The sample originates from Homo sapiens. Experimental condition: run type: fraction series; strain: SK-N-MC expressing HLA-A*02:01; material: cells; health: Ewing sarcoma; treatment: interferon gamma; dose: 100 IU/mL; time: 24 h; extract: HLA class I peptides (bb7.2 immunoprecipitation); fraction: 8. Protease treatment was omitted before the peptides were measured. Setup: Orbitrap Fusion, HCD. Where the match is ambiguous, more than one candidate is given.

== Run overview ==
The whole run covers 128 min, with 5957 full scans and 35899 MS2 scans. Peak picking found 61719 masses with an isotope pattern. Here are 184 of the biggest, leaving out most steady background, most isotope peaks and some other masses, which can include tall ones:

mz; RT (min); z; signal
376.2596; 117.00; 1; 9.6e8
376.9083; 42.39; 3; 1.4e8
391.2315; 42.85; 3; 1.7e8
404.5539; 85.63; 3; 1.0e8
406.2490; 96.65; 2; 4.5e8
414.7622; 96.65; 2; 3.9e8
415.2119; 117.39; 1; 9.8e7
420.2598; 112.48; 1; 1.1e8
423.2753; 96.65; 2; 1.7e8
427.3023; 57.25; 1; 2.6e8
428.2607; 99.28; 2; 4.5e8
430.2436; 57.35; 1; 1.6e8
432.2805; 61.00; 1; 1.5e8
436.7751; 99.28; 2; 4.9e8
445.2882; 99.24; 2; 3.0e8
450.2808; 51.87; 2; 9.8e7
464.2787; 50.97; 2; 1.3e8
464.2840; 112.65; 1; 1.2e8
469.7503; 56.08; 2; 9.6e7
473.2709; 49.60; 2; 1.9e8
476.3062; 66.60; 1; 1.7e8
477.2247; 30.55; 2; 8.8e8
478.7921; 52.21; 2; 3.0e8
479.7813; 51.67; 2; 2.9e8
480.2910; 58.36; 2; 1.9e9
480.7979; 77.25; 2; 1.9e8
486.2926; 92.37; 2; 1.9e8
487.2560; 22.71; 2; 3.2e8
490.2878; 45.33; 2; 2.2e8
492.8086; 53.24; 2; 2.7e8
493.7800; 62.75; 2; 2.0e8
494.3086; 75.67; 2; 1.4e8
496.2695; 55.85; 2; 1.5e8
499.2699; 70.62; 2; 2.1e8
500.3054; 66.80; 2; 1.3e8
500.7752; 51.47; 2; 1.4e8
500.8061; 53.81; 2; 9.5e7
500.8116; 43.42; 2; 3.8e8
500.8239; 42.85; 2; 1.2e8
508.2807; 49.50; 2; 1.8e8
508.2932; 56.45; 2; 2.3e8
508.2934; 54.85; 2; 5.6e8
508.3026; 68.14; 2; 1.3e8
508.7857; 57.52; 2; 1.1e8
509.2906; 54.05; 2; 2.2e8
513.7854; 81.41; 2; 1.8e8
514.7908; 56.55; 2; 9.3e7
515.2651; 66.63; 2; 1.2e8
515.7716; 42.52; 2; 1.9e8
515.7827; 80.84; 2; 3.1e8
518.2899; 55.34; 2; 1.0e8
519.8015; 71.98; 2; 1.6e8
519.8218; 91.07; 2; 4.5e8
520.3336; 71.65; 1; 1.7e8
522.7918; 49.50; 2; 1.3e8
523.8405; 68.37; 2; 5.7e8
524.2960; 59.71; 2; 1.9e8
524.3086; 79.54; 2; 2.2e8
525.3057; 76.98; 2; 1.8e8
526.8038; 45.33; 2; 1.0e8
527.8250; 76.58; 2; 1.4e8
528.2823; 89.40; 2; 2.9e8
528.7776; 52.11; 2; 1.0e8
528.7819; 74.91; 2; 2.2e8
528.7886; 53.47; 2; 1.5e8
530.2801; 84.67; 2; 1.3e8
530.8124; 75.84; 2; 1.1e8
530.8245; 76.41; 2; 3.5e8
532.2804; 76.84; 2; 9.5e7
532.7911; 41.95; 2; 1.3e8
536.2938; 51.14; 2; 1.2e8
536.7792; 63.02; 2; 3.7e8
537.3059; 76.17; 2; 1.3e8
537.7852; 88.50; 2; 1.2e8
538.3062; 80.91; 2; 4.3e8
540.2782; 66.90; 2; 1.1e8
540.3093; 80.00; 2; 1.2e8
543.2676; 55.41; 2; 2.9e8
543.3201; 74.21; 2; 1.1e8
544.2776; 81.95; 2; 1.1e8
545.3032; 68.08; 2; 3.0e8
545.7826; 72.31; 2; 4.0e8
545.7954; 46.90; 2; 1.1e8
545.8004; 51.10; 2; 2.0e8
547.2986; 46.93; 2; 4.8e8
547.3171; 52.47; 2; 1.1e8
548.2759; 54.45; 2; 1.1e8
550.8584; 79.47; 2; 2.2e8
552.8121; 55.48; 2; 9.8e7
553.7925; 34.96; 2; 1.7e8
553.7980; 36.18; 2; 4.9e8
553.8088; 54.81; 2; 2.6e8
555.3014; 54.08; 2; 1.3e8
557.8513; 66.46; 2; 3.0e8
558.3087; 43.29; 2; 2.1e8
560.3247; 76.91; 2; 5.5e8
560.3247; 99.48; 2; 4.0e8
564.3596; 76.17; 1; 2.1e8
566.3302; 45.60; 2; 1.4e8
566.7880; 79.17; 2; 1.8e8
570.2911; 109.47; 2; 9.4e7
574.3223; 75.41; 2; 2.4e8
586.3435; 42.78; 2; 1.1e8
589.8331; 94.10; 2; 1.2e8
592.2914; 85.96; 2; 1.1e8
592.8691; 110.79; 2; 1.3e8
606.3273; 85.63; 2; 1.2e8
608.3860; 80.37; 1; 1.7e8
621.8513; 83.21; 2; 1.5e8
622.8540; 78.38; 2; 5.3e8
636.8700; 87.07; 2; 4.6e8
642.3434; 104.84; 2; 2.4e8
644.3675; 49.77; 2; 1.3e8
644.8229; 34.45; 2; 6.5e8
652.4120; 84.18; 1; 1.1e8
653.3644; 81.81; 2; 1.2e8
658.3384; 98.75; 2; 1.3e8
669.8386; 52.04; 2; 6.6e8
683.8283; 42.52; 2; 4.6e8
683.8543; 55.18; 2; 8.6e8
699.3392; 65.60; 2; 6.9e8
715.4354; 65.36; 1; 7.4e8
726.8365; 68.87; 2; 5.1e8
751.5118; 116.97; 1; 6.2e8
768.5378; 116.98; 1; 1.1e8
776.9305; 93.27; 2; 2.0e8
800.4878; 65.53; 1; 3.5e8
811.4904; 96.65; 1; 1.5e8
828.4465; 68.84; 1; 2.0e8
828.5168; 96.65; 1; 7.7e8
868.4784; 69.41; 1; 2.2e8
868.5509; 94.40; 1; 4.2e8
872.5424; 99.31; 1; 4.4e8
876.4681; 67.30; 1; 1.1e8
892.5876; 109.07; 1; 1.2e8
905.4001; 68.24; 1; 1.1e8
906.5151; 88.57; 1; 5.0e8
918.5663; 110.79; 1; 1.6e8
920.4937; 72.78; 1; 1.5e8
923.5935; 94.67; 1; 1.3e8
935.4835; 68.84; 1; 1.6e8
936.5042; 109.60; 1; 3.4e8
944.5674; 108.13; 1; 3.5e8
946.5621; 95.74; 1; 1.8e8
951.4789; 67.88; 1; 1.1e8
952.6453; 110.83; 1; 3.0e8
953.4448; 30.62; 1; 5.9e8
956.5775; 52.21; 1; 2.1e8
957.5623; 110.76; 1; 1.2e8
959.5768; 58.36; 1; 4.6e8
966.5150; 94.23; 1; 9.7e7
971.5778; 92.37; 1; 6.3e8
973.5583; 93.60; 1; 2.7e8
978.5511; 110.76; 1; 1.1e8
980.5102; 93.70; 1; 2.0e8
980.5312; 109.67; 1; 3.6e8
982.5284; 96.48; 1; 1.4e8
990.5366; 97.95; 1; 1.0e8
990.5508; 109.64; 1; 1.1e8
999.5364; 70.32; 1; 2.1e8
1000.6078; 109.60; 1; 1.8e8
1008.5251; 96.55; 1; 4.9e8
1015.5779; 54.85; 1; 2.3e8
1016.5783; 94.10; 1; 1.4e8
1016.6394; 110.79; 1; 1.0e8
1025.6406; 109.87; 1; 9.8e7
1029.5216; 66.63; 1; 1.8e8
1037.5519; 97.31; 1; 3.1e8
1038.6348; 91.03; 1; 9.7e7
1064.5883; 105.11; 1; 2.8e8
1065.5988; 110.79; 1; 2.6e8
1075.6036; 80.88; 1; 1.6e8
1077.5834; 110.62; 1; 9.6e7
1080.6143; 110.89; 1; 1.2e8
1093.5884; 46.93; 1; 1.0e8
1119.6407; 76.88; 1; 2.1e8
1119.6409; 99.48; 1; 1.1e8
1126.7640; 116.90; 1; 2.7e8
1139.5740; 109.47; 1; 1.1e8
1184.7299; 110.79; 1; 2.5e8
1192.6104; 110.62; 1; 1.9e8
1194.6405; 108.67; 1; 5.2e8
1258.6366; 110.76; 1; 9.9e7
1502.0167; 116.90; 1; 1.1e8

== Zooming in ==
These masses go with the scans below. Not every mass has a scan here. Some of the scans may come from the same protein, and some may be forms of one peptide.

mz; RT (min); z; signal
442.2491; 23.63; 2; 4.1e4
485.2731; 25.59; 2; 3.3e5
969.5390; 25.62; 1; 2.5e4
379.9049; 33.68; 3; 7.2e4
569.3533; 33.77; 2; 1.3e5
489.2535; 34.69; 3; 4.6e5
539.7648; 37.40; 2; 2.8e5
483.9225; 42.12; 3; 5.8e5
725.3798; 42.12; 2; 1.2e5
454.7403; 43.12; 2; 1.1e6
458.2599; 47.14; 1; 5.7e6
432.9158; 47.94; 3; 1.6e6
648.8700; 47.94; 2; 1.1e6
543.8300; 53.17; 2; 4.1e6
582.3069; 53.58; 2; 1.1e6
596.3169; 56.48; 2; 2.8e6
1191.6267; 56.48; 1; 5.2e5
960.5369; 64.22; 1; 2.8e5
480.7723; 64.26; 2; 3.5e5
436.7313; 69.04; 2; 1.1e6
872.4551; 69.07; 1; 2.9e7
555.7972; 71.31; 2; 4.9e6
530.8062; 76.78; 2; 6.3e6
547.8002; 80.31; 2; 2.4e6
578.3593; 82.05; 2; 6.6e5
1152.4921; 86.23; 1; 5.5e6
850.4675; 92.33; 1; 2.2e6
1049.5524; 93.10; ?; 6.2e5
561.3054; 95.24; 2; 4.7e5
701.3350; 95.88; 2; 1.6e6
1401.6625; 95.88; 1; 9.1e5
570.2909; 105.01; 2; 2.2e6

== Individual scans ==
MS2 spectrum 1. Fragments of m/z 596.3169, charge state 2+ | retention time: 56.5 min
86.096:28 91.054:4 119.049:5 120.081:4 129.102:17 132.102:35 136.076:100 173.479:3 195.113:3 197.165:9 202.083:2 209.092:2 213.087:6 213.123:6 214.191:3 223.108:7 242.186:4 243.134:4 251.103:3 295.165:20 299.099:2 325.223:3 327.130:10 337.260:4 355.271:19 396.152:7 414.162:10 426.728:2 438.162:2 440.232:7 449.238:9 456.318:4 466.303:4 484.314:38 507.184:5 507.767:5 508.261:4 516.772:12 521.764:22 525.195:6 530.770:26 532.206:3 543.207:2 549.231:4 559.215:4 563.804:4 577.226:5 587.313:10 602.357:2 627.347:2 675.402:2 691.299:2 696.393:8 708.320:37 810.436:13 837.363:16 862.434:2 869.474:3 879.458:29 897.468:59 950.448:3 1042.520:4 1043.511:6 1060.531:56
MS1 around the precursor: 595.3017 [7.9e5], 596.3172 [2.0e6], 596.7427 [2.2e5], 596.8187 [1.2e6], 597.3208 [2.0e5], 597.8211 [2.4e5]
Assignment: KIIEPDNSYI 99%
Protein: Sterile alpha motif domain-containing protein 9 (SAMD9, Q5K651)
Peak labels:
immonium L/I	86.096
y1	132.102
immonium Y	136.076
int NS	202.083
int PD	213.087
a2	214.191
int SY-CO	223.108
b2	242.186
int IE	243.134
int SY	251.103
y2	295.165
int PDN	327.130
b3-H2O	337.260
b3	355.271
int PDNS	414.162
b8-H2O++	440.232
b8++	449.238
a4	456.318
b4-H2O	466.303
b4	484.314
b9-H2O++	521.764
b9++	530.770
int PDNSY	577.226
p-H2O++	587.313
y6-NH3	691.299
b6	696.393
y6	708.320
b7	810.436
y7	837.363
a8	869.474
b8-H2O	879.458
b8	897.468
y8	950.448
b9-H2O	1042.520
b9-NH3	1043.511
b9	1060.531

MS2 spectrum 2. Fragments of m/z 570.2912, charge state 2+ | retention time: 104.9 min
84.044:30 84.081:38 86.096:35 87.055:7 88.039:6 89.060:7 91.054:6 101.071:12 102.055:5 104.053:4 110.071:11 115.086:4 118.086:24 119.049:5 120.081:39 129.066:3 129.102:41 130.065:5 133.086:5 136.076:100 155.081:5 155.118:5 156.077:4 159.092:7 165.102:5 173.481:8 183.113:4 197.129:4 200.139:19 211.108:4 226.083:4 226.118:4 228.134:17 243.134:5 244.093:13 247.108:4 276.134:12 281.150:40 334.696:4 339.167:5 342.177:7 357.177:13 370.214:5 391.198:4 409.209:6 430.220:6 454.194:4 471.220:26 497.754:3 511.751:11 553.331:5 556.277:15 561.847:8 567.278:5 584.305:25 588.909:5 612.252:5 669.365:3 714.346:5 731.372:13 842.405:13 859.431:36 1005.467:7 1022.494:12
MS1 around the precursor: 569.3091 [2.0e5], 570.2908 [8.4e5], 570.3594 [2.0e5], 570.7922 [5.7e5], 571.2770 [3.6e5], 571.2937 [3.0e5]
Assignment: NLNEIFQYV 99%
Protein: Neuroligin-4, X-linked (NLGN4X, Q8N0W4) (or a close relative)
Peak labels:
immonium E-H2O	84.044
immonium L/I	86.096
a1	87.055
immonium Q	101.071
immonium E	102.055
y1	118.086
immonium F	120.081
immonium Y	136.076
a2	200.139
b2-NH3	211.108
int NE-H2O	226.083
b2	228.134
int EI	243.134
int NE	244.093
int FQ	276.134
y2	281.150
int LNE-H2O	339.167
b3	342.177
int LNE	357.177
y3-H2O	391.198
y3	409.209
b4-NH3	454.194
b4	471.220
y4	556.277
b5-NH3	567.278
b5	584.305
y5	669.365
b6-NH3	714.346
b6	731.372
b7-NH3	842.405
b7	859.431
b8-NH3	1005.467
b8	1022.494

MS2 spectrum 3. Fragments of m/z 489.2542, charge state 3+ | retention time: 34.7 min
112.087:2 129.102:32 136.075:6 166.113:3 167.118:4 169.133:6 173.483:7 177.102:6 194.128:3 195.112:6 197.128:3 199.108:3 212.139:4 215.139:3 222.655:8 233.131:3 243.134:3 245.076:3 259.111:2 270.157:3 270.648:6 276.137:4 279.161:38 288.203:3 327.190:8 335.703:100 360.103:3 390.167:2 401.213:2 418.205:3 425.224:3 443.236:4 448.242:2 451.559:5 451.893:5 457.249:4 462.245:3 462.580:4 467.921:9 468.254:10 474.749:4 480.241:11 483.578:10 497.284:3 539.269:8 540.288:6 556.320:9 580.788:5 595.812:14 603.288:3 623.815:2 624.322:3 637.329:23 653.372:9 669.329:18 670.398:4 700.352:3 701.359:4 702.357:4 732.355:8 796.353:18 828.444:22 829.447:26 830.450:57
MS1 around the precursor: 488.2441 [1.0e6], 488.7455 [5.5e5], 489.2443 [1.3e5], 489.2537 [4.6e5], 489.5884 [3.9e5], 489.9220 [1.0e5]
Assignment: KM[Oxidation]IEYDPERRL 99%
Protein: H/ACA ribonucleoprotein complex subunit DKC1 (DKC1, O60832)
Peak labels:
immonium R-NH3	112.087
immonium Y	136.075
b3++	195.112
b2-CH4SO	212.139
y3++	222.655
b2-NH3	259.111
b2	276.137
y2	288.203
y5-NH3++	327.190
y5++	335.703
b6-NH3++	390.167
p-CH4SO+++	467.921
p-CH4SO+++ 13C	468.254
y7++	474.749
p-NH3+++	483.578
y8++	539.269
y4-NH3	556.320
y9++	595.812
y10-CH4SO++	637.329
y5-NH3	653.372
y10++	669.329
y5	670.398
b6-CH4SO	732.355
b6	796.353

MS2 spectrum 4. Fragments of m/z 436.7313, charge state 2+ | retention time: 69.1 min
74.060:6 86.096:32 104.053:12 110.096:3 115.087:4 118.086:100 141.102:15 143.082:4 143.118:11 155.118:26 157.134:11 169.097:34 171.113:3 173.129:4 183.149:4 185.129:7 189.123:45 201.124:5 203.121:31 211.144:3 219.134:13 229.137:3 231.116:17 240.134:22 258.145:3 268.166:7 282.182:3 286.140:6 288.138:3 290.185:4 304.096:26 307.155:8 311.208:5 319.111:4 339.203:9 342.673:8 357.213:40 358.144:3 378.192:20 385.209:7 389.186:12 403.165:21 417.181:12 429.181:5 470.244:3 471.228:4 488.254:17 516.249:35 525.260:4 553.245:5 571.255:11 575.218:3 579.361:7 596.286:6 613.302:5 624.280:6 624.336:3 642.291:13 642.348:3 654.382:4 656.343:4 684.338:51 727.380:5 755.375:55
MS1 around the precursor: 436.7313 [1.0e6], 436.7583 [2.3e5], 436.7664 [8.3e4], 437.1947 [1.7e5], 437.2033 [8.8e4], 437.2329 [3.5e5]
Assignment: VMGDIPAAV 99%
Protein: Nuclear autoantigenic sperm protein (NASP, P49321)
Peak labels:
immonium L/I	86.096
immonium M	104.053
int AA-CO	115.087
y1	118.086
int PA-CO	141.102
int AA	143.082
int PA	169.097
y2-H2O	171.113
int IP-CO	183.149
y2	189.123
a2	203.121
int IP	211.144
b2	231.116
int PAA	240.134
int IPA	282.182
int GDI	286.140
b3	288.138
int MGD	304.096
y4-H2O	339.203
y4	357.213
b4	403.165
int MGDI	417.181
a5	488.254
b5	516.249
b6	613.302
y7-H2O	624.336
y7	642.348
a7	656.343
b7	684.338
a8	727.380
b8	755.375

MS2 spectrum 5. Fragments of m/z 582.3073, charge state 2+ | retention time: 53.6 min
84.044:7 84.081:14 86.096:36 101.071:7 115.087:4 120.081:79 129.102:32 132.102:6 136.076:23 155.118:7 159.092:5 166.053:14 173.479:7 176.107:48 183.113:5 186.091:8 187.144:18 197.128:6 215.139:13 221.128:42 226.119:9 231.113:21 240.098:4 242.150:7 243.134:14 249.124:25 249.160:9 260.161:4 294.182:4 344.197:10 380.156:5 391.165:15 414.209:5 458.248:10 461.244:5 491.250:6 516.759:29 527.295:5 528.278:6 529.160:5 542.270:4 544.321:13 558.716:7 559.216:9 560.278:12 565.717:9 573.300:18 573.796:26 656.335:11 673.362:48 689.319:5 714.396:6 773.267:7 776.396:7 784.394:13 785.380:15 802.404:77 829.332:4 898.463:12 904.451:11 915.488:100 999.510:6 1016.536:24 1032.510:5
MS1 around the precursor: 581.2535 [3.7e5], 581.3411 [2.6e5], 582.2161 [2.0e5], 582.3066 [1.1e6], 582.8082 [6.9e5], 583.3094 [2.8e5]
Assignment: FTLEERQQL 99%
Protein: NADP-dependent malic enzyme (ME1, P48163)
Peak labels:
immonium E-H2O	84.044
immonium L/I	86.096
immonium Q	101.071
immonium F	120.081
y1	132.102
int TL-CO	187.144
int TL-H2O	197.128
int TL	215.139
a2	221.128
b2-H2O	231.113
y2-H2O	242.150
y2-NH3	243.134
b2	249.124
y2	260.161
b3-H2O	344.197
int ERQ	414.209
y7++	458.248
b4	491.250
b8++	516.759
y4-NH3	527.295
int LEER	528.278
int ERQQ	542.270
y4	544.321
p-H2O++	573.300
p-NH3++	573.796
y5-NH3	656.335
y5	673.362
b6	776.396
y6-H2O	784.394
y6-NH3	785.380
y6	802.404
y7-NH3	898.463
b7	904.451
y7	915.488
y8-NH3	999.510
y8	1016.536
b8	1032.510

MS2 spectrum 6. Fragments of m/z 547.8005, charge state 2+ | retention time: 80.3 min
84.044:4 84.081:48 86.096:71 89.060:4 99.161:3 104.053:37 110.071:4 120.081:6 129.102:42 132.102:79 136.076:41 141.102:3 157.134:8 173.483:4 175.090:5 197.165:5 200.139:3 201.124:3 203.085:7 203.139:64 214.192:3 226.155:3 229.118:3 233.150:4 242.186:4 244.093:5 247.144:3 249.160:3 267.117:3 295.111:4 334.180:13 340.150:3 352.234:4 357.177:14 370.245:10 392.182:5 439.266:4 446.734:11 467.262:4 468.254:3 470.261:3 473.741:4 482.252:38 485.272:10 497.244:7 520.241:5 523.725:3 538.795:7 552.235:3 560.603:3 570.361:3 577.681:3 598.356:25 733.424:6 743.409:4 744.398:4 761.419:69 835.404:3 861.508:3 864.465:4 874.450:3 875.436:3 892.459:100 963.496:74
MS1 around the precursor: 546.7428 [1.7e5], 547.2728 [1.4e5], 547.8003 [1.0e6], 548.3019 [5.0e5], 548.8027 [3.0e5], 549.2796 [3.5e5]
Assignment: KLQDLYMAL 99%
Protein: ATP-dependent RNA helicase DHX29 (DHX29, Q7Z478)
Peak labels:
immonium Q-NH3	84.044
immonium K-NH3	84.081
immonium L/I	86.096
immonium M	104.053
y1	132.102
immonium Y	136.076
int MA-CO	175.090
int DL-CO	201.124
int MA	203.085
y2	203.139
a2	214.192
int DL	229.118
b2	242.186
int QD	244.093
int YM-CO	267.117
int YM	295.111
y3	334.180
b3-H2O	352.234
int LQD	357.177
b3	370.245
int DLY	392.182
b7++	446.734
b4-H2O	467.262
int LQDL	470.261
b8-NH3++	473.741
b8++	482.252
b4	485.272
y4	497.244
int QDLY	520.241
p-H2O++	538.795
a5	570.361
b5	598.356
a6	733.424
b6-H2O	743.409
b6-NH3	744.398
b6	761.419
y7-H2O	835.404
a7	864.465
b7-H2O	874.450
b7-NH3	875.436
b7	892.459
b8	963.496

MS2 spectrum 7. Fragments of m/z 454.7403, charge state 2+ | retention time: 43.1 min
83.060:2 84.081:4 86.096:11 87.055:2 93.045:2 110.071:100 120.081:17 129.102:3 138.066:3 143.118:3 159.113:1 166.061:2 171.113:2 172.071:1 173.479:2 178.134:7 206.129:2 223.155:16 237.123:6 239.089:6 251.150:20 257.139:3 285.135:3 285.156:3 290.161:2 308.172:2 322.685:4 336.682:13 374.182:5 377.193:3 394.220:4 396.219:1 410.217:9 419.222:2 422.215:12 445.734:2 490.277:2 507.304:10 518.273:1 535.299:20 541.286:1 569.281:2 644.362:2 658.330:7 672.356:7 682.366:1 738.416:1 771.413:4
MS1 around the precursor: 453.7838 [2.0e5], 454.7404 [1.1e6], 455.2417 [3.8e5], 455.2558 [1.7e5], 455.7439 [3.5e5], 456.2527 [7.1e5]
Assignment: HLGNIHFA 99%
Protein: Unconventional myosin-Ic (MYO1C, O00159)
Peak labels:
immonium L/I	86.096
immonium N	87.055
immonium H	110.071
immonium F	120.081
int LG-CO	143.118
int LG	171.113
int GN	172.071
a2	223.155
y2	237.123
b2	251.150
int HF-CO	257.139
int HF	285.135
int LGN	285.156
b3-H2O	290.161
b3	308.172
b6++	336.682
y3	374.182
a4	394.220
b7++	410.217
b4	422.215
p-H2O++	445.734
a5	507.304
b5-NH3	518.273
b5	535.299
a6	644.362
y6	658.330
b6	672.356
y7	771.413

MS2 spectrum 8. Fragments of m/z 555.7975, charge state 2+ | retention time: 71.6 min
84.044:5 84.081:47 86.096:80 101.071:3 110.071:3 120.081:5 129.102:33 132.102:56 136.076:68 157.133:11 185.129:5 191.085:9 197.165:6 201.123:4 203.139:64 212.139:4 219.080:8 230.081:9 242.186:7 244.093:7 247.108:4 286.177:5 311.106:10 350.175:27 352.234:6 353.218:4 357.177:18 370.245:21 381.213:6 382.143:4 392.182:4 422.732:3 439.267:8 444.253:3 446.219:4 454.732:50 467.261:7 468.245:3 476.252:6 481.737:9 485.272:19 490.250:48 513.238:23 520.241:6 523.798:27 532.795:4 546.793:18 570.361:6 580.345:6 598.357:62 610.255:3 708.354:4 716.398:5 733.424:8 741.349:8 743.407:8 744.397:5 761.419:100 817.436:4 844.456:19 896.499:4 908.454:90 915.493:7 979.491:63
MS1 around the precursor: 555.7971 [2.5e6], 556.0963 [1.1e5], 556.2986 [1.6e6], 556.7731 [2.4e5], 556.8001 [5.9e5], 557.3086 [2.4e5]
Compared with scan 6, this peptide measures about 15.99 Da heavier. Recurring here: that scan's b2, b3, b4, b5, b6, y1 and y2. Shifted by that mass, divided by the ion's charge: that scan's b7 to 908.454, b7++ to 454.732, b8 to 979.491, b8++ to 490.250, y3 to 350.175.
Assignment: KLQDLYM[Oxidation]AL 99%
Protein: ATP-dependent RNA helicase DHX29 (DHX29, Q7Z478)
Peak labels:
immonium Q-NH3	84.044
immonium K-NH3	84.081
immonium L/I	86.096
immonium Q	101.071
y1	132.102
immonium Y	136.076
y2-H2O	185.129
int M[Oxidation]A-CO	191.085
y2	203.139
int M[Oxidation]A	219.080
b2	242.186
int QD	244.093
y3-CH4SO	286.177
int YM[Oxidation]	311.106
y3	350.175
b3-H2O	352.234
b3-NH3	353.218
int LQD	357.177
b3	370.245
b6++	381.213
int YM[Oxidation]A	382.143
int DLY	392.182
b7-NH3++	446.219
b7++	454.732
b4-H2O	467.261
b4-NH3	468.245
b8-NH3++	481.737
b4	485.272
b8++	490.250
y4	513.238
int QDLY	520.241
p-CH4SO++	523.798
p-H2O++	546.793
a5	570.361
b5-H2O	580.345
b5	598.357
a6	733.424
y6	741.349
b6-H2O	743.407
b6-NH3	744.397
b6	761.419
b7-CH4SO	844.456
b7	908.454
b8-CH4SO	915.493
b8	979.491

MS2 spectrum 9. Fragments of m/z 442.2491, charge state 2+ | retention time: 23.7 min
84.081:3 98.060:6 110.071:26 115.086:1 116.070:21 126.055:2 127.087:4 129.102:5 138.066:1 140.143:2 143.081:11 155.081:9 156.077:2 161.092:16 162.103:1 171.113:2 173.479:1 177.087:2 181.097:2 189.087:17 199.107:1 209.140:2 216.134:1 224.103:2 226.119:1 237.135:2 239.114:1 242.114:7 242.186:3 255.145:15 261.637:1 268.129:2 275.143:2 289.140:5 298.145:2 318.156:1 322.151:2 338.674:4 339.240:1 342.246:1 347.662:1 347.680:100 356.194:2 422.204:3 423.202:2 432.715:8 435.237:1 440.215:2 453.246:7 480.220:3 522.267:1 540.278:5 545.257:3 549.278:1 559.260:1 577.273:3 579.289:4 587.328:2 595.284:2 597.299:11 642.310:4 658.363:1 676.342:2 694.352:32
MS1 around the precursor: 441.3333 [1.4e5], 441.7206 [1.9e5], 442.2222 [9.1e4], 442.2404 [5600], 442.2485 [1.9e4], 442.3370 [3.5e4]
Assignment: KLPPPSSSA 30%
Protein: Dual specificity tyrosine-phosphorylation-regulated kinase 2 (DYRK2, Q92630), if the peptide is right
Peak labels:
immonium K-NH3	84.081
y2	177.087
b2	242.186
b3	339.240
y6	545.257
y7	642.310

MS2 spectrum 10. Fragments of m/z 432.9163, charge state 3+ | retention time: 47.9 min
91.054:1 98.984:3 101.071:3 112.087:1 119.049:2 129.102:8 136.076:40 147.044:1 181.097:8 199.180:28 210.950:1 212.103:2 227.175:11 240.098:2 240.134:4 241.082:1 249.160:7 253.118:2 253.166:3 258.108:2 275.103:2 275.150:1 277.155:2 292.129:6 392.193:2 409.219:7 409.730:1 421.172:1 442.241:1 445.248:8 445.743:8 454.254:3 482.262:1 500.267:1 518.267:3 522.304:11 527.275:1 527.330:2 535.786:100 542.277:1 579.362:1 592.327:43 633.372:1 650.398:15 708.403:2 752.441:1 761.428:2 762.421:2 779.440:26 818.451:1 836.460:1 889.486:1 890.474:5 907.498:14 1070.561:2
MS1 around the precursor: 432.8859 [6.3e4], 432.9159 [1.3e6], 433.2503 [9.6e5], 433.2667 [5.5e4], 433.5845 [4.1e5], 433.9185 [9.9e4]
Assignment: LLYQEKIRYA 99%
Protein: ATP-dependent RNA helicase DHX29 (DHX29, Q7Z478)
Peak labels:
immonium Q	101.071
immonium R-NH3	112.087
immonium Y	136.076
a2	199.180
b2	227.175
int QE-H2O	240.098
int LY-CO	249.160
y2	253.118
int QE	258.108
int LY	277.155
int YQ	292.129
y3-NH3	392.193
y3	409.219
int YQE	421.172
y7-H2O++	445.248
y7-NH3++	445.743
y7++	454.254
y4	522.304
y8-NH3++	527.275
int EKIR	527.330
y8++	535.786
y9++	592.327
y5-NH3	633.372
y5	650.398
y6-H2O	761.428
y6-NH3	762.421
y6	779.440
y7-H2O	889.486
y7-NH3	890.474
y7	907.498
y8	1070.561

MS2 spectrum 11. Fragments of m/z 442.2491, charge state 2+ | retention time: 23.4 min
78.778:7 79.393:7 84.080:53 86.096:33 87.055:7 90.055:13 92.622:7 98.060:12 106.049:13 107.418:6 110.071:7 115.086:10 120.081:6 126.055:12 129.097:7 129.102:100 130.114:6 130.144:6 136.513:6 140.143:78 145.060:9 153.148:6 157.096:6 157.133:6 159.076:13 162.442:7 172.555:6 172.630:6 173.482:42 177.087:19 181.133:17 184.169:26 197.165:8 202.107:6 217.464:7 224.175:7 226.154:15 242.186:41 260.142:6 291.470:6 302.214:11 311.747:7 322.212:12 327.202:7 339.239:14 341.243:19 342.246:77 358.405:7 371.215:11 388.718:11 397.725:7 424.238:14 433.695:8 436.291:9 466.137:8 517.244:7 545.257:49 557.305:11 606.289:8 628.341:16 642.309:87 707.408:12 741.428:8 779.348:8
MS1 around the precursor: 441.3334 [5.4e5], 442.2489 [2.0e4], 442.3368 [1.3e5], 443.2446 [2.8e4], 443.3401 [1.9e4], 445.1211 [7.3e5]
Assignment: KLPPPSSSA 90%
Protein: Dual specificity tyrosine-phosphorylation-regulated kinase 2 (DYRK2, Q92630)
Peak labels:
immonium K-NH3	84.080
immonium L/I	86.096
y1	90.055
y2-H2O	159.076
y2	177.087
b2-H2O	224.175
b2	242.186
b3-NH3	322.212
b3	339.239
b8-H2O++	388.718
b8++	397.725
b4	436.291
y6	545.257
y7	642.309
b7	707.408

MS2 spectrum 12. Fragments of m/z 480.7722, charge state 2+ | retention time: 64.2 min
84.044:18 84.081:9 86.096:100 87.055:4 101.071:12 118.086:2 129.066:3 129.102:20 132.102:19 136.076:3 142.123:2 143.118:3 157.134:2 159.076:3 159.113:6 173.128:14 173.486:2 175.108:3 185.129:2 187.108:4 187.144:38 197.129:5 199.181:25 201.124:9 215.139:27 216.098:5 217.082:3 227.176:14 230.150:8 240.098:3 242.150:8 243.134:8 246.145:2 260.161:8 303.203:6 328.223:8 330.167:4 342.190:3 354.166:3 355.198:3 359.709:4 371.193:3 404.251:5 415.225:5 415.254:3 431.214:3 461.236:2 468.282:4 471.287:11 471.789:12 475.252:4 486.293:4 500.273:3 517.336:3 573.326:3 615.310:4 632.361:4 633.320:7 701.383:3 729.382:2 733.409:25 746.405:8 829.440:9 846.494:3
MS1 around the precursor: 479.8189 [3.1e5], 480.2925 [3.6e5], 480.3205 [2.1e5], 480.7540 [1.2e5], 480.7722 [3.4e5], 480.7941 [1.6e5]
Assignment: TLISASQQL 99%
Protein: Inhibitor of nuclear factor kappa-B kinase subunit alpha (CHUK, O15111)
Peak labels:
immonium Q-NH3	84.044
immonium L/I	86.096
immonium Q	101.071
y1	132.102
int SA	159.076
int IS-CO	173.128
a2	187.144
b2-H2O	197.129
int IS	201.124
b2	215.139
int SQ	216.098
y2-H2O	242.150
y2-NH3	243.134
y2	260.161
b3	328.223
y3-NH3	371.193
b4	415.254
b5-H2O	468.282
y4	475.252
b5	486.293
b6	573.326
y6-H2O	615.310
y6	633.320
b7	701.383
y7-NH3	729.382
y7	746.405
b8	829.440
Another precursor seems to contribute: ILTDITKGV [z=2] - y1 118.086, y2 175.108, b2 227.176, y3 303.203, y4 404.251, y5 517.336, y6 632.361, y7 733.409, y8 846.494

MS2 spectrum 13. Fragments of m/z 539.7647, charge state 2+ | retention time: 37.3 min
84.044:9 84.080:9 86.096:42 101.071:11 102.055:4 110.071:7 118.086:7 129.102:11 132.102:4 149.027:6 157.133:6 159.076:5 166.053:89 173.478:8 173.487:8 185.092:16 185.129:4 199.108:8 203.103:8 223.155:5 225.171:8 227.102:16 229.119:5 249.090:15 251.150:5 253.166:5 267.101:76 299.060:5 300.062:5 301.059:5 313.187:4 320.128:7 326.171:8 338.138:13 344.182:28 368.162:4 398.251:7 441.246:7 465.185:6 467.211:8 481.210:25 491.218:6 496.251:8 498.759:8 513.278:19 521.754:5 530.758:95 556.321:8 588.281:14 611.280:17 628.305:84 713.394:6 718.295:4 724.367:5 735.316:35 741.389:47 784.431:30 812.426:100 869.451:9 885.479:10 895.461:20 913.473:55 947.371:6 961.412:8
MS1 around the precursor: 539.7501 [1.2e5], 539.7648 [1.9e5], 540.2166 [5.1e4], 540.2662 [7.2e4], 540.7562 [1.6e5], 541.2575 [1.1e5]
Assignment: RLQDDLATM[Oxidation] 99%
Protein: Centrosomal protein of 135 kDa (CEP135, Q66GS9)
Peak labels:
immonium Q-NH3	84.044
immonium L/I	86.096
immonium Q	101.071
y1-CH4SO	102.055
int LA-CO	157.133
y1	166.053
int LA	185.129
y2-CH4SO	203.103
int DL	229.119
y2-H2O	249.090
b2-NH3	253.166
y2	267.101
y3-H2O	320.128
y3	338.138
b3	398.251
b4-NH3	496.251
b4	513.278
p-H2O++	530.758
b5-NH3	611.280
b5	628.305
a6	713.394
b6-NH3	724.367
b6	741.389
a7	784.431
b7	812.426
a8	885.479
b8-H2O	895.461
b8	913.473

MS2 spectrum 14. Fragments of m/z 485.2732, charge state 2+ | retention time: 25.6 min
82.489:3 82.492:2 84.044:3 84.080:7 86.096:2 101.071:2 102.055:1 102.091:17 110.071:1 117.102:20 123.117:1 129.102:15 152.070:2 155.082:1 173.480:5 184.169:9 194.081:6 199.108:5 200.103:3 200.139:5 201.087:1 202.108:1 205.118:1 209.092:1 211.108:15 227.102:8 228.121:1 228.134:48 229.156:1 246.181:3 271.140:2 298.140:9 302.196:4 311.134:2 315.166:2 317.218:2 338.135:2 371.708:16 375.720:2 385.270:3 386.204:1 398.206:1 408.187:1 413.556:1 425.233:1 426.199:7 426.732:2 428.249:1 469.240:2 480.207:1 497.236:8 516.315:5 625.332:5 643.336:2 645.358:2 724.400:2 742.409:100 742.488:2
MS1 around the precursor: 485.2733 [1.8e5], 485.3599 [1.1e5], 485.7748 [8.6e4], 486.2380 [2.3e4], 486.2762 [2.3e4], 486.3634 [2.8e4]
Assignment: VQPEAQAKV 99%
Protein: Proteasome activator complex subunit 1 (PSME1, Q06323)
Peak labels:
immonium E-H2O	84.044
immonium K-NH3	84.080
immonium Q	101.071
immonium E	102.055
int PE-CO	199.108
int AQ	200.103
a2	200.139
int EA	201.087
int PE-H2O	209.092
b2-NH3	211.108
int PE	227.102
b2	228.134
y2-NH3	229.156
y2	246.181
int AQA	271.140
int PEA	298.140
y3	317.218
y7++	371.708
int QPEA	426.199
b8++	426.732
y4-NH3	428.249
int PEAQA	497.236
y5	516.315
int PEAQAK	625.332
y6	645.358
y7-H2O	724.400
y7	742.409

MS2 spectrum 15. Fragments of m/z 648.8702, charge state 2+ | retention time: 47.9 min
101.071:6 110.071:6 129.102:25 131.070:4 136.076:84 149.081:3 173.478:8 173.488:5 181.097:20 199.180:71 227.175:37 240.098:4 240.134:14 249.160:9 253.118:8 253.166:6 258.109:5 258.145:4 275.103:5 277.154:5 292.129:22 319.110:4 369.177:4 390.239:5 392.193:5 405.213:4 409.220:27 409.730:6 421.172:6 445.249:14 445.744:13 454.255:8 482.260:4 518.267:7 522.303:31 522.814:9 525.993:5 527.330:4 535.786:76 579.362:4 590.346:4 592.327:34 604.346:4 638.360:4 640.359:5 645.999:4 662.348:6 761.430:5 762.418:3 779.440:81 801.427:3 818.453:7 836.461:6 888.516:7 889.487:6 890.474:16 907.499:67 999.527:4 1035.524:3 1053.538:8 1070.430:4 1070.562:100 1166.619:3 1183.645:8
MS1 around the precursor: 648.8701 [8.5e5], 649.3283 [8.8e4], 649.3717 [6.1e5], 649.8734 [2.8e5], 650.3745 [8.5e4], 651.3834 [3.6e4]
The same neutral mass as scan 10, at another charge and at about the same time. Recurring here: that scan's y3, y4, y6, y7, y7++, y8, y8++ and y9++.
Assignment: LLYQEKIRYA 99%
Protein: ATP-dependent RNA helicase DHX29 (DHX29, Q7Z478)
Peak labels:
immonium Q	101.071
immonium Y	136.076
a2	199.180
b2	227.175
int QE-H2O	240.098
int EK-H2O	240.134
int LY-CO	249.160
y2	253.118
int QE	258.109
int EK	258.145
int LY	277.154
int YQ	292.129
b3	390.239
y3-NH3	392.193
int LYQ	405.213
y3	409.220
int YQE	421.172
y7-H2O++	445.249
y7-NH3++	445.744
y7++	454.255
y4	522.303
b8++	522.814
int EKIR	527.330
y8++	535.786
y9++	592.327
b9++	604.346
p-NH3++	640.359
y6-H2O	761.430
y6-NH3	762.418
y6	779.440
b7	888.516
y7-H2O	889.487
y7-NH3	890.474
y7	907.499
y8-NH3	1053.538
y8	1070.562
y9-NH3	1166.619
y9	1183.645

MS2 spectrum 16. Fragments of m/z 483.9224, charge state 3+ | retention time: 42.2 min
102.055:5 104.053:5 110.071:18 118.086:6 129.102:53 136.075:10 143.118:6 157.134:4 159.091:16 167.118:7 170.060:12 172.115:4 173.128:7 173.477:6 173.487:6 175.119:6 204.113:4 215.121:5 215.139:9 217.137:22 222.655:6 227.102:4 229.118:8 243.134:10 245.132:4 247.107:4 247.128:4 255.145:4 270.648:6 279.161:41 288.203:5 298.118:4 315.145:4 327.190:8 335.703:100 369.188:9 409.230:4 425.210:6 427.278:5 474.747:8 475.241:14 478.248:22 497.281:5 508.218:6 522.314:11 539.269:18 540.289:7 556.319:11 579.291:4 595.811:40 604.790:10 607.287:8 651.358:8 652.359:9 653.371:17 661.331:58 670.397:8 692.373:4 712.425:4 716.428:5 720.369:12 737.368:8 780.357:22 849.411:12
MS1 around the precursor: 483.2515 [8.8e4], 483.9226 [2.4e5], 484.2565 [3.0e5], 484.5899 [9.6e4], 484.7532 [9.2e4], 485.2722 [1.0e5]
Relative to scan 3, the neutral mass is about 16.00 Da lighter. Recurring here: that scan's y2, y3++, y5, y5++, y7++, y8++ and y9++. Shifted by that mass, divided by the ion's charge: scan 3's b6 to 780.357, y10++ to 661.331.
Assignment: KMIEYDPERRL 99%
Protein: H/ACA ribonucleoprotein complex subunit DKC1 (DKC1, O60832)
Peak labels:
immonium E	102.055
immonium M	104.053
immonium Y	136.075
int IE-CO	215.139
int MI-CO	217.137
y3++	222.655
int PE	227.102
int IE	243.134
int MI	245.132
y2	288.203
y5-NH3++	327.190
y5++	335.703
y3-NH3	427.278
y7++	474.747
p-NH3+++	478.248
y8++	539.269
y4-NH3	556.319
y9++	595.811
y5-NH3	653.371
y10++	661.331
y5	670.397
b6	780.357

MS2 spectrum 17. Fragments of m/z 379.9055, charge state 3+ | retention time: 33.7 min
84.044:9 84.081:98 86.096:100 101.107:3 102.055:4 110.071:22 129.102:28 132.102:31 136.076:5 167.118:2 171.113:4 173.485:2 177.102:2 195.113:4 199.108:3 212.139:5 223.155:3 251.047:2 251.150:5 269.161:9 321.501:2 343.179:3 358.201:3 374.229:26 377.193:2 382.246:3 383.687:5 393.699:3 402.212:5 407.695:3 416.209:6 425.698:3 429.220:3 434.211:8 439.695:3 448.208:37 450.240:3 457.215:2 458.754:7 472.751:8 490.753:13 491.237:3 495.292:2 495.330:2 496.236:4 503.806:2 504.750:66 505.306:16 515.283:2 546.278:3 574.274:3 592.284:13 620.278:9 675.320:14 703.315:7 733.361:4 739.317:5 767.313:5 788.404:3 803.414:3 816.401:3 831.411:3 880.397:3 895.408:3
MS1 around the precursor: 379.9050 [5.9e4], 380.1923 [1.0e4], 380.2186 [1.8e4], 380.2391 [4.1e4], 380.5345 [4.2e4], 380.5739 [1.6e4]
Assignment: KPTSTKIIHL 98%
Protein: Sterile alpha motif domain-containing protein 9 (SAMD9, Q5K651)
Peak labels:
immonium K-NH3	84.081
immonium L/I	86.096
a1	101.107
immonium H	110.071
y1	132.102
b4-NH3++	199.108
y2-H2O	251.150
y2	269.161
p-NH3+++	374.229
y3	382.246
b9-NH3++	495.292
y4	495.330
b9++	503.806
y9++	505.306
b5	515.283

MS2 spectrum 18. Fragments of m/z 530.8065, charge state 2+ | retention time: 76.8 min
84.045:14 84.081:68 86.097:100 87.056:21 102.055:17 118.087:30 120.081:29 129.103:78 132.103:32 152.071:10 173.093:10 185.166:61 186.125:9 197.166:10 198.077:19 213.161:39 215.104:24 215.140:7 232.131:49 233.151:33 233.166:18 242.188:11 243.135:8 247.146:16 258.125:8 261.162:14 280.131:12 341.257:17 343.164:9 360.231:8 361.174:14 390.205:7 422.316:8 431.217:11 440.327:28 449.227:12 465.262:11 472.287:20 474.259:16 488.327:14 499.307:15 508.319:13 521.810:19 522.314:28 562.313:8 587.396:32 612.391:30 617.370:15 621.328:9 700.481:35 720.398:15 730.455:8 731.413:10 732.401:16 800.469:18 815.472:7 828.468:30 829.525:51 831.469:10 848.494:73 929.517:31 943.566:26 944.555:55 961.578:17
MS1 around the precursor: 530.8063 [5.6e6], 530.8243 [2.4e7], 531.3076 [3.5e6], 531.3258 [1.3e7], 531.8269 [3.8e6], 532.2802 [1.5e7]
Assignment: KIAWISETL 99%
Protein: ATP-binding cassette sub-family E member 1 (ABCE1, P61221)
Peak labels:
immonium E-H2O	84.045
immonium K-NH3	84.081
immonium L/I	86.097
immonium E	102.055
y1	132.103
y2-H2O	215.140
y2	233.151
b2	242.188
y4-H2O	431.217
y4	449.227
b8++	465.262
b4	499.307
y5	562.313
b5	612.391
a7	800.469
b7	828.468
b8	929.517
Another precursor seems to contribute: VLKVFLENV [z=2] - y1 118.087, b2 213.161, y2 232.131, b3 341.257, y3 361.174, b4 440.327, y4 474.259, b5 587.396, y5 621.328, b6 700.481, y6 720.398, b7 829.525, y7 848.494, b8 943.566, y8 961.578

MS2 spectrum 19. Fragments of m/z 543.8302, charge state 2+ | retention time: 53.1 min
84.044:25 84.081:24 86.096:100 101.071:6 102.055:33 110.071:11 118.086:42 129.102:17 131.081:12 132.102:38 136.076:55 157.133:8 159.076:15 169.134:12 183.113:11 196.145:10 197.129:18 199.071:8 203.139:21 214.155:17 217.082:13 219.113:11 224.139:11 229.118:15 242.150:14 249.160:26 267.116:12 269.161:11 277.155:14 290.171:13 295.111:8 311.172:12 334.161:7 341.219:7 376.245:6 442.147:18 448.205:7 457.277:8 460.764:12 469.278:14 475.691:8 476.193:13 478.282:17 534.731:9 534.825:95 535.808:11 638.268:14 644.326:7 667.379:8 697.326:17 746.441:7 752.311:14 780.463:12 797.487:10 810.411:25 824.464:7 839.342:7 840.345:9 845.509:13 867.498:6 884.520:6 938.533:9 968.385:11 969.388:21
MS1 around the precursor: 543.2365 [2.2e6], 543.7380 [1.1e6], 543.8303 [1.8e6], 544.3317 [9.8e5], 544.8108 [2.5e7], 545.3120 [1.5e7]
Assignment: QLVKSGAISAI 99%
Protein: Negative elongation factor E (NELFE, P18615)
Peak labels:
immonium Q-NH3	84.044
immonium K-NH3	84.081
immonium L/I	86.096
a1	101.071
y1	132.102
y2	203.139
a2	214.155
b2-H2O	224.139
b2	242.150
y3	290.171
b3	341.219
b10-H2O++	469.278
b10++	478.282
p-H2O++	534.825
b7-NH3	667.379
y8	746.441
b8-NH3	780.463
b8	797.487
y9	845.509
b9-NH3	867.498
b9	884.520
b10-NH3	938.533
Another precursor seems to contribute: YMM[Oxidation]PVNSEV [z=2] - y1 118.086, b2 295.111, y3 334.161, b3 442.147, y4 448.205, b5 638.268, y6 644.326, b6 752.311, b7 839.342, b8 968.385

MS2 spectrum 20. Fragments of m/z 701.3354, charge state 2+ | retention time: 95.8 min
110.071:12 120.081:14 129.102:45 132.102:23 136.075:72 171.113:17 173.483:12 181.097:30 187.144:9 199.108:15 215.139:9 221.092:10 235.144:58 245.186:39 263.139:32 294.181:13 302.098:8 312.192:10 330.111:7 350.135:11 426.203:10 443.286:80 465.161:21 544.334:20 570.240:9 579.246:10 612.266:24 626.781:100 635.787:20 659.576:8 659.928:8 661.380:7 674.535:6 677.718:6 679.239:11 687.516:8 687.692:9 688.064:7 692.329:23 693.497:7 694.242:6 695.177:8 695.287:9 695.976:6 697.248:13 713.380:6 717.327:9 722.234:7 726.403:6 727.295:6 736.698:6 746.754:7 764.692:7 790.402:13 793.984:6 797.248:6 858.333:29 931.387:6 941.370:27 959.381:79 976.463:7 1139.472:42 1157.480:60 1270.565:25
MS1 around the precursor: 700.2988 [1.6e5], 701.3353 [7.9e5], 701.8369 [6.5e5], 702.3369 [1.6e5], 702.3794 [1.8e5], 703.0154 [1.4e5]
Assignment: YVYGEDMTPTLL 99%
Protein: Negative elongation factor E (NELFE, P18615)
Peak labels:
y1	132.102
immonium Y	136.075
int TP-CO	171.113
int TP-H2O	181.097
int TL-CO	187.144
int TP	199.108
int TL	215.139
int YG	221.092
a2	235.144
y2	245.186
b2	263.139
int PTL-H2O	294.181
int GED	302.098
int PTL	312.192
int YGE	350.135
b3	426.203
y4	443.286
int YGED	465.161
y5	544.334
b5	612.266
p-H2O++	692.329
b6	727.295
y7	790.402
b7	858.333
a8	931.387
b8-H2O	941.370
b8	959.381
y9	976.463
b10-H2O	1139.472
b10	1157.480
b11	1270.565

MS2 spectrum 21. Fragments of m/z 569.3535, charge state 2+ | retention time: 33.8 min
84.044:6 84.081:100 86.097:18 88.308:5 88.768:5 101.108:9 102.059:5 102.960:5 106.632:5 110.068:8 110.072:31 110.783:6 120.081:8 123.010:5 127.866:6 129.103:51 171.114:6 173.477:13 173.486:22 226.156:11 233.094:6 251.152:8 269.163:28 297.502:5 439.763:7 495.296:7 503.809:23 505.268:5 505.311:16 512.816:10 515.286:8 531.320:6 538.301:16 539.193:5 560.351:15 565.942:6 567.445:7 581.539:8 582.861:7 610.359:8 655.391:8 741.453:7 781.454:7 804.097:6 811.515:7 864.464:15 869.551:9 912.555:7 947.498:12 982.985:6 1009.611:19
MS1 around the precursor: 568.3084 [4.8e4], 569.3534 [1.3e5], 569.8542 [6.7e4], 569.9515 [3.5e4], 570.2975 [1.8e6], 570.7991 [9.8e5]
Same neutral mass as scan 17, at another charge and at about the same time. The peaks in common include that scan's b5, b9++, y2 and y9++.
Assignment: KPTSTKIIHL 99%
Protein: Sterile alpha motif domain-containing protein 9 (SAMD9, Q5K651)
Peak labels:
immonium K-NH3	84.081
immonium L/I	86.097
a1	101.108
immonium H	110.072
b2	226.156
y2-H2O	251.152
y2	269.163
b9-NH3++	495.296
b9++	503.809
y9++	505.311
b5	515.286
p-H2O++	560.351
y7	811.515
b8	869.551
y8	912.555
y9	1009.611

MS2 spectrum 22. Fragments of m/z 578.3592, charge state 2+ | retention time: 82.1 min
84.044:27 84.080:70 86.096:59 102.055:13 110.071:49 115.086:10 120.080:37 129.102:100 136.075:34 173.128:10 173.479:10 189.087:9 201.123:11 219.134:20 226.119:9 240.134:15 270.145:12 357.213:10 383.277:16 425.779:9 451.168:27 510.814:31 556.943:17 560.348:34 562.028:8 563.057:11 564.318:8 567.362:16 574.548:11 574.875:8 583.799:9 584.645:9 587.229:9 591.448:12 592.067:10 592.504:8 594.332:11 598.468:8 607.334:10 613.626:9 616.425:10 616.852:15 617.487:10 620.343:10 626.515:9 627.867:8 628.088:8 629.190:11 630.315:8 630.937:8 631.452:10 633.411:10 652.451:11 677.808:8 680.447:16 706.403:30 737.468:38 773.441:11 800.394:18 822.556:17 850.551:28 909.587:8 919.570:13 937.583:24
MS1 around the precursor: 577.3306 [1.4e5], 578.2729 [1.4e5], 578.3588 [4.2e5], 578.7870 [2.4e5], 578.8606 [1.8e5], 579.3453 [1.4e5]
Assignment: RLLPSIGLSTV 99%
Protein: Sterile alpha motif domain-containing protein 9 (SAMD9, Q5K651)
Peak labels:
immonium L/I	86.096
y2-H2O	201.123
y2	219.134
b3	383.277
b8++	425.779
b10-H2O++	510.814
b5	567.362
a6	652.451
b6	680.447
b7	737.468
y8	773.441
a8	822.556
b8	850.551
a9	909.587
b9-H2O	919.570
b9	937.583

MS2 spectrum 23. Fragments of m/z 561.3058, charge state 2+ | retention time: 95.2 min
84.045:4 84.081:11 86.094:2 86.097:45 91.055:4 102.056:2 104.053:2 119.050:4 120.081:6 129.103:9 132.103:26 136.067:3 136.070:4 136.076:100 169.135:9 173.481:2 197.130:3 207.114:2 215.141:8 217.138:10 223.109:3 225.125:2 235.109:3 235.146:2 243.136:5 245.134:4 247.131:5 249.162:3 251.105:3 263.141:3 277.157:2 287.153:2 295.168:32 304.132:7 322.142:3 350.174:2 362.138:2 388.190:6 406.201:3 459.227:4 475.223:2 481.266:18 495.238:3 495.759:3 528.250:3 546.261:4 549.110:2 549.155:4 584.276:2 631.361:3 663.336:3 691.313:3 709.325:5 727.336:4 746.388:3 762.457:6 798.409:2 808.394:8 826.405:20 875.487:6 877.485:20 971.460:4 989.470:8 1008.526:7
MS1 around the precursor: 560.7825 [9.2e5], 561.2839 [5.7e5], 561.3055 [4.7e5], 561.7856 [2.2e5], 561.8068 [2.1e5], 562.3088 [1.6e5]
Assignment: IMDFRLVDL 99%
Protein: E3 ubiquitin-protein ligase TRIP12 (TRIP12, Q14669)
Peak labels:
immonium L/I	86.097
immonium M	104.053
immonium F	120.081
y1	132.103
a2	217.138
b2	245.134
y2	247.131
b8++	495.759
b5	663.336
y6	762.457
b7	875.487
y7	877.485
y8	1008.526
Another precursor seems to contribute: ELYASYVYL [z=2] - b2 243.136, y2 295.168, b3 406.201, b6 727.336, b7 826.405, b8 989.470

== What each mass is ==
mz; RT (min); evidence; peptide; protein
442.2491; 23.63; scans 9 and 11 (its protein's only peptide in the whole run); KLPPPSSSA; DYRK2 (rests on one peptide)
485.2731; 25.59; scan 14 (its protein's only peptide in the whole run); VQPEAQAKV; PSME1 (rests on one peptide)
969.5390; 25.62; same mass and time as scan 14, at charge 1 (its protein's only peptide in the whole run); VQPEAQAKV; PSME1 (rests on one peptide)
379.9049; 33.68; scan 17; KPTSTKIIHL; SAMD9
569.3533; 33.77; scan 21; KPTSTKIIHL; SAMD9
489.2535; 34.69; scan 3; KM[Oxidation]IEYDPERRL; DKC1
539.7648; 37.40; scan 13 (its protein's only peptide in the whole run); RLQDDLATM[Oxidation]; CEP135 (rests on one peptide)
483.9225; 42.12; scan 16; KMIEYDPERRL; DKC1
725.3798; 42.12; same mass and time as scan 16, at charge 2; KMIEYDPERRL; DKC1
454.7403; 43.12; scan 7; HLGNIHFA; MYO1C
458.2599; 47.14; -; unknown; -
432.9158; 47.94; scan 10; LLYQEKIRYA; DHX29
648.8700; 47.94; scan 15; LLYQEKIRYA; DHX29
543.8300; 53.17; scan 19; QLVKSGAISAI; NELFE
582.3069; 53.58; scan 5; FTLEERQQL; ME1
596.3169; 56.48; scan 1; KIIEPDNSYI; SAMD9
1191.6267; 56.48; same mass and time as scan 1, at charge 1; KIIEPDNSYI; SAMD9
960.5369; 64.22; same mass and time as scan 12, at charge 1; TLISASQQL; CHUK
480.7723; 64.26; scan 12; TLISASQQL; CHUK
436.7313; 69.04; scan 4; VMGDIPAAV; NASP
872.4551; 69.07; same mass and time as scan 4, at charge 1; VMGDIPAAV; NASP
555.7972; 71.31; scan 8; KLQDLYM[Oxidation]AL; DHX29
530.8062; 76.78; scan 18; KIAWISETL; ABCE1
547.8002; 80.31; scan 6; KLQDLYMAL; DHX29
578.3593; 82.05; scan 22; RLLPSIGLSTV; SAMD9
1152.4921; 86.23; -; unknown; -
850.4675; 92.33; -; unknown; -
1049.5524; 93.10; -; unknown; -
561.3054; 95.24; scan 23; IMDFRLVDL; TRIP12
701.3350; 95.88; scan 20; YVYGEDMTPTLL; NELFE
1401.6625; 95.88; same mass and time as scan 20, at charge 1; YVYGEDMTPTLL; NELFE
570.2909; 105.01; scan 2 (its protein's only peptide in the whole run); NLNEIFQYV; NLGN4X (or a close relative) (rests on one peptide)

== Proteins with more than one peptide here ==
- Scans 1, 17, 21 and 22: 3 peptides of Sterile alpha motif domain-containing protein 9 (SAMD9, Q5K651). These scans cover residues 630-640, 726-735 and 1110-1119 of its 1589 residues.
- Scans 6, 8, 10 and 15: 2 peptides of ATP-dependent RNA helicase DHX29 (DHX29, Q7Z478). These scans cover residues 123-131 and 1271-1280 of its 1369 residues.
- Scans 19 and 20: 2 peptides of Negative elongation factor E (NELFE, P18615). These scans cover residues 67-77 and 265-276 of its 380 residues.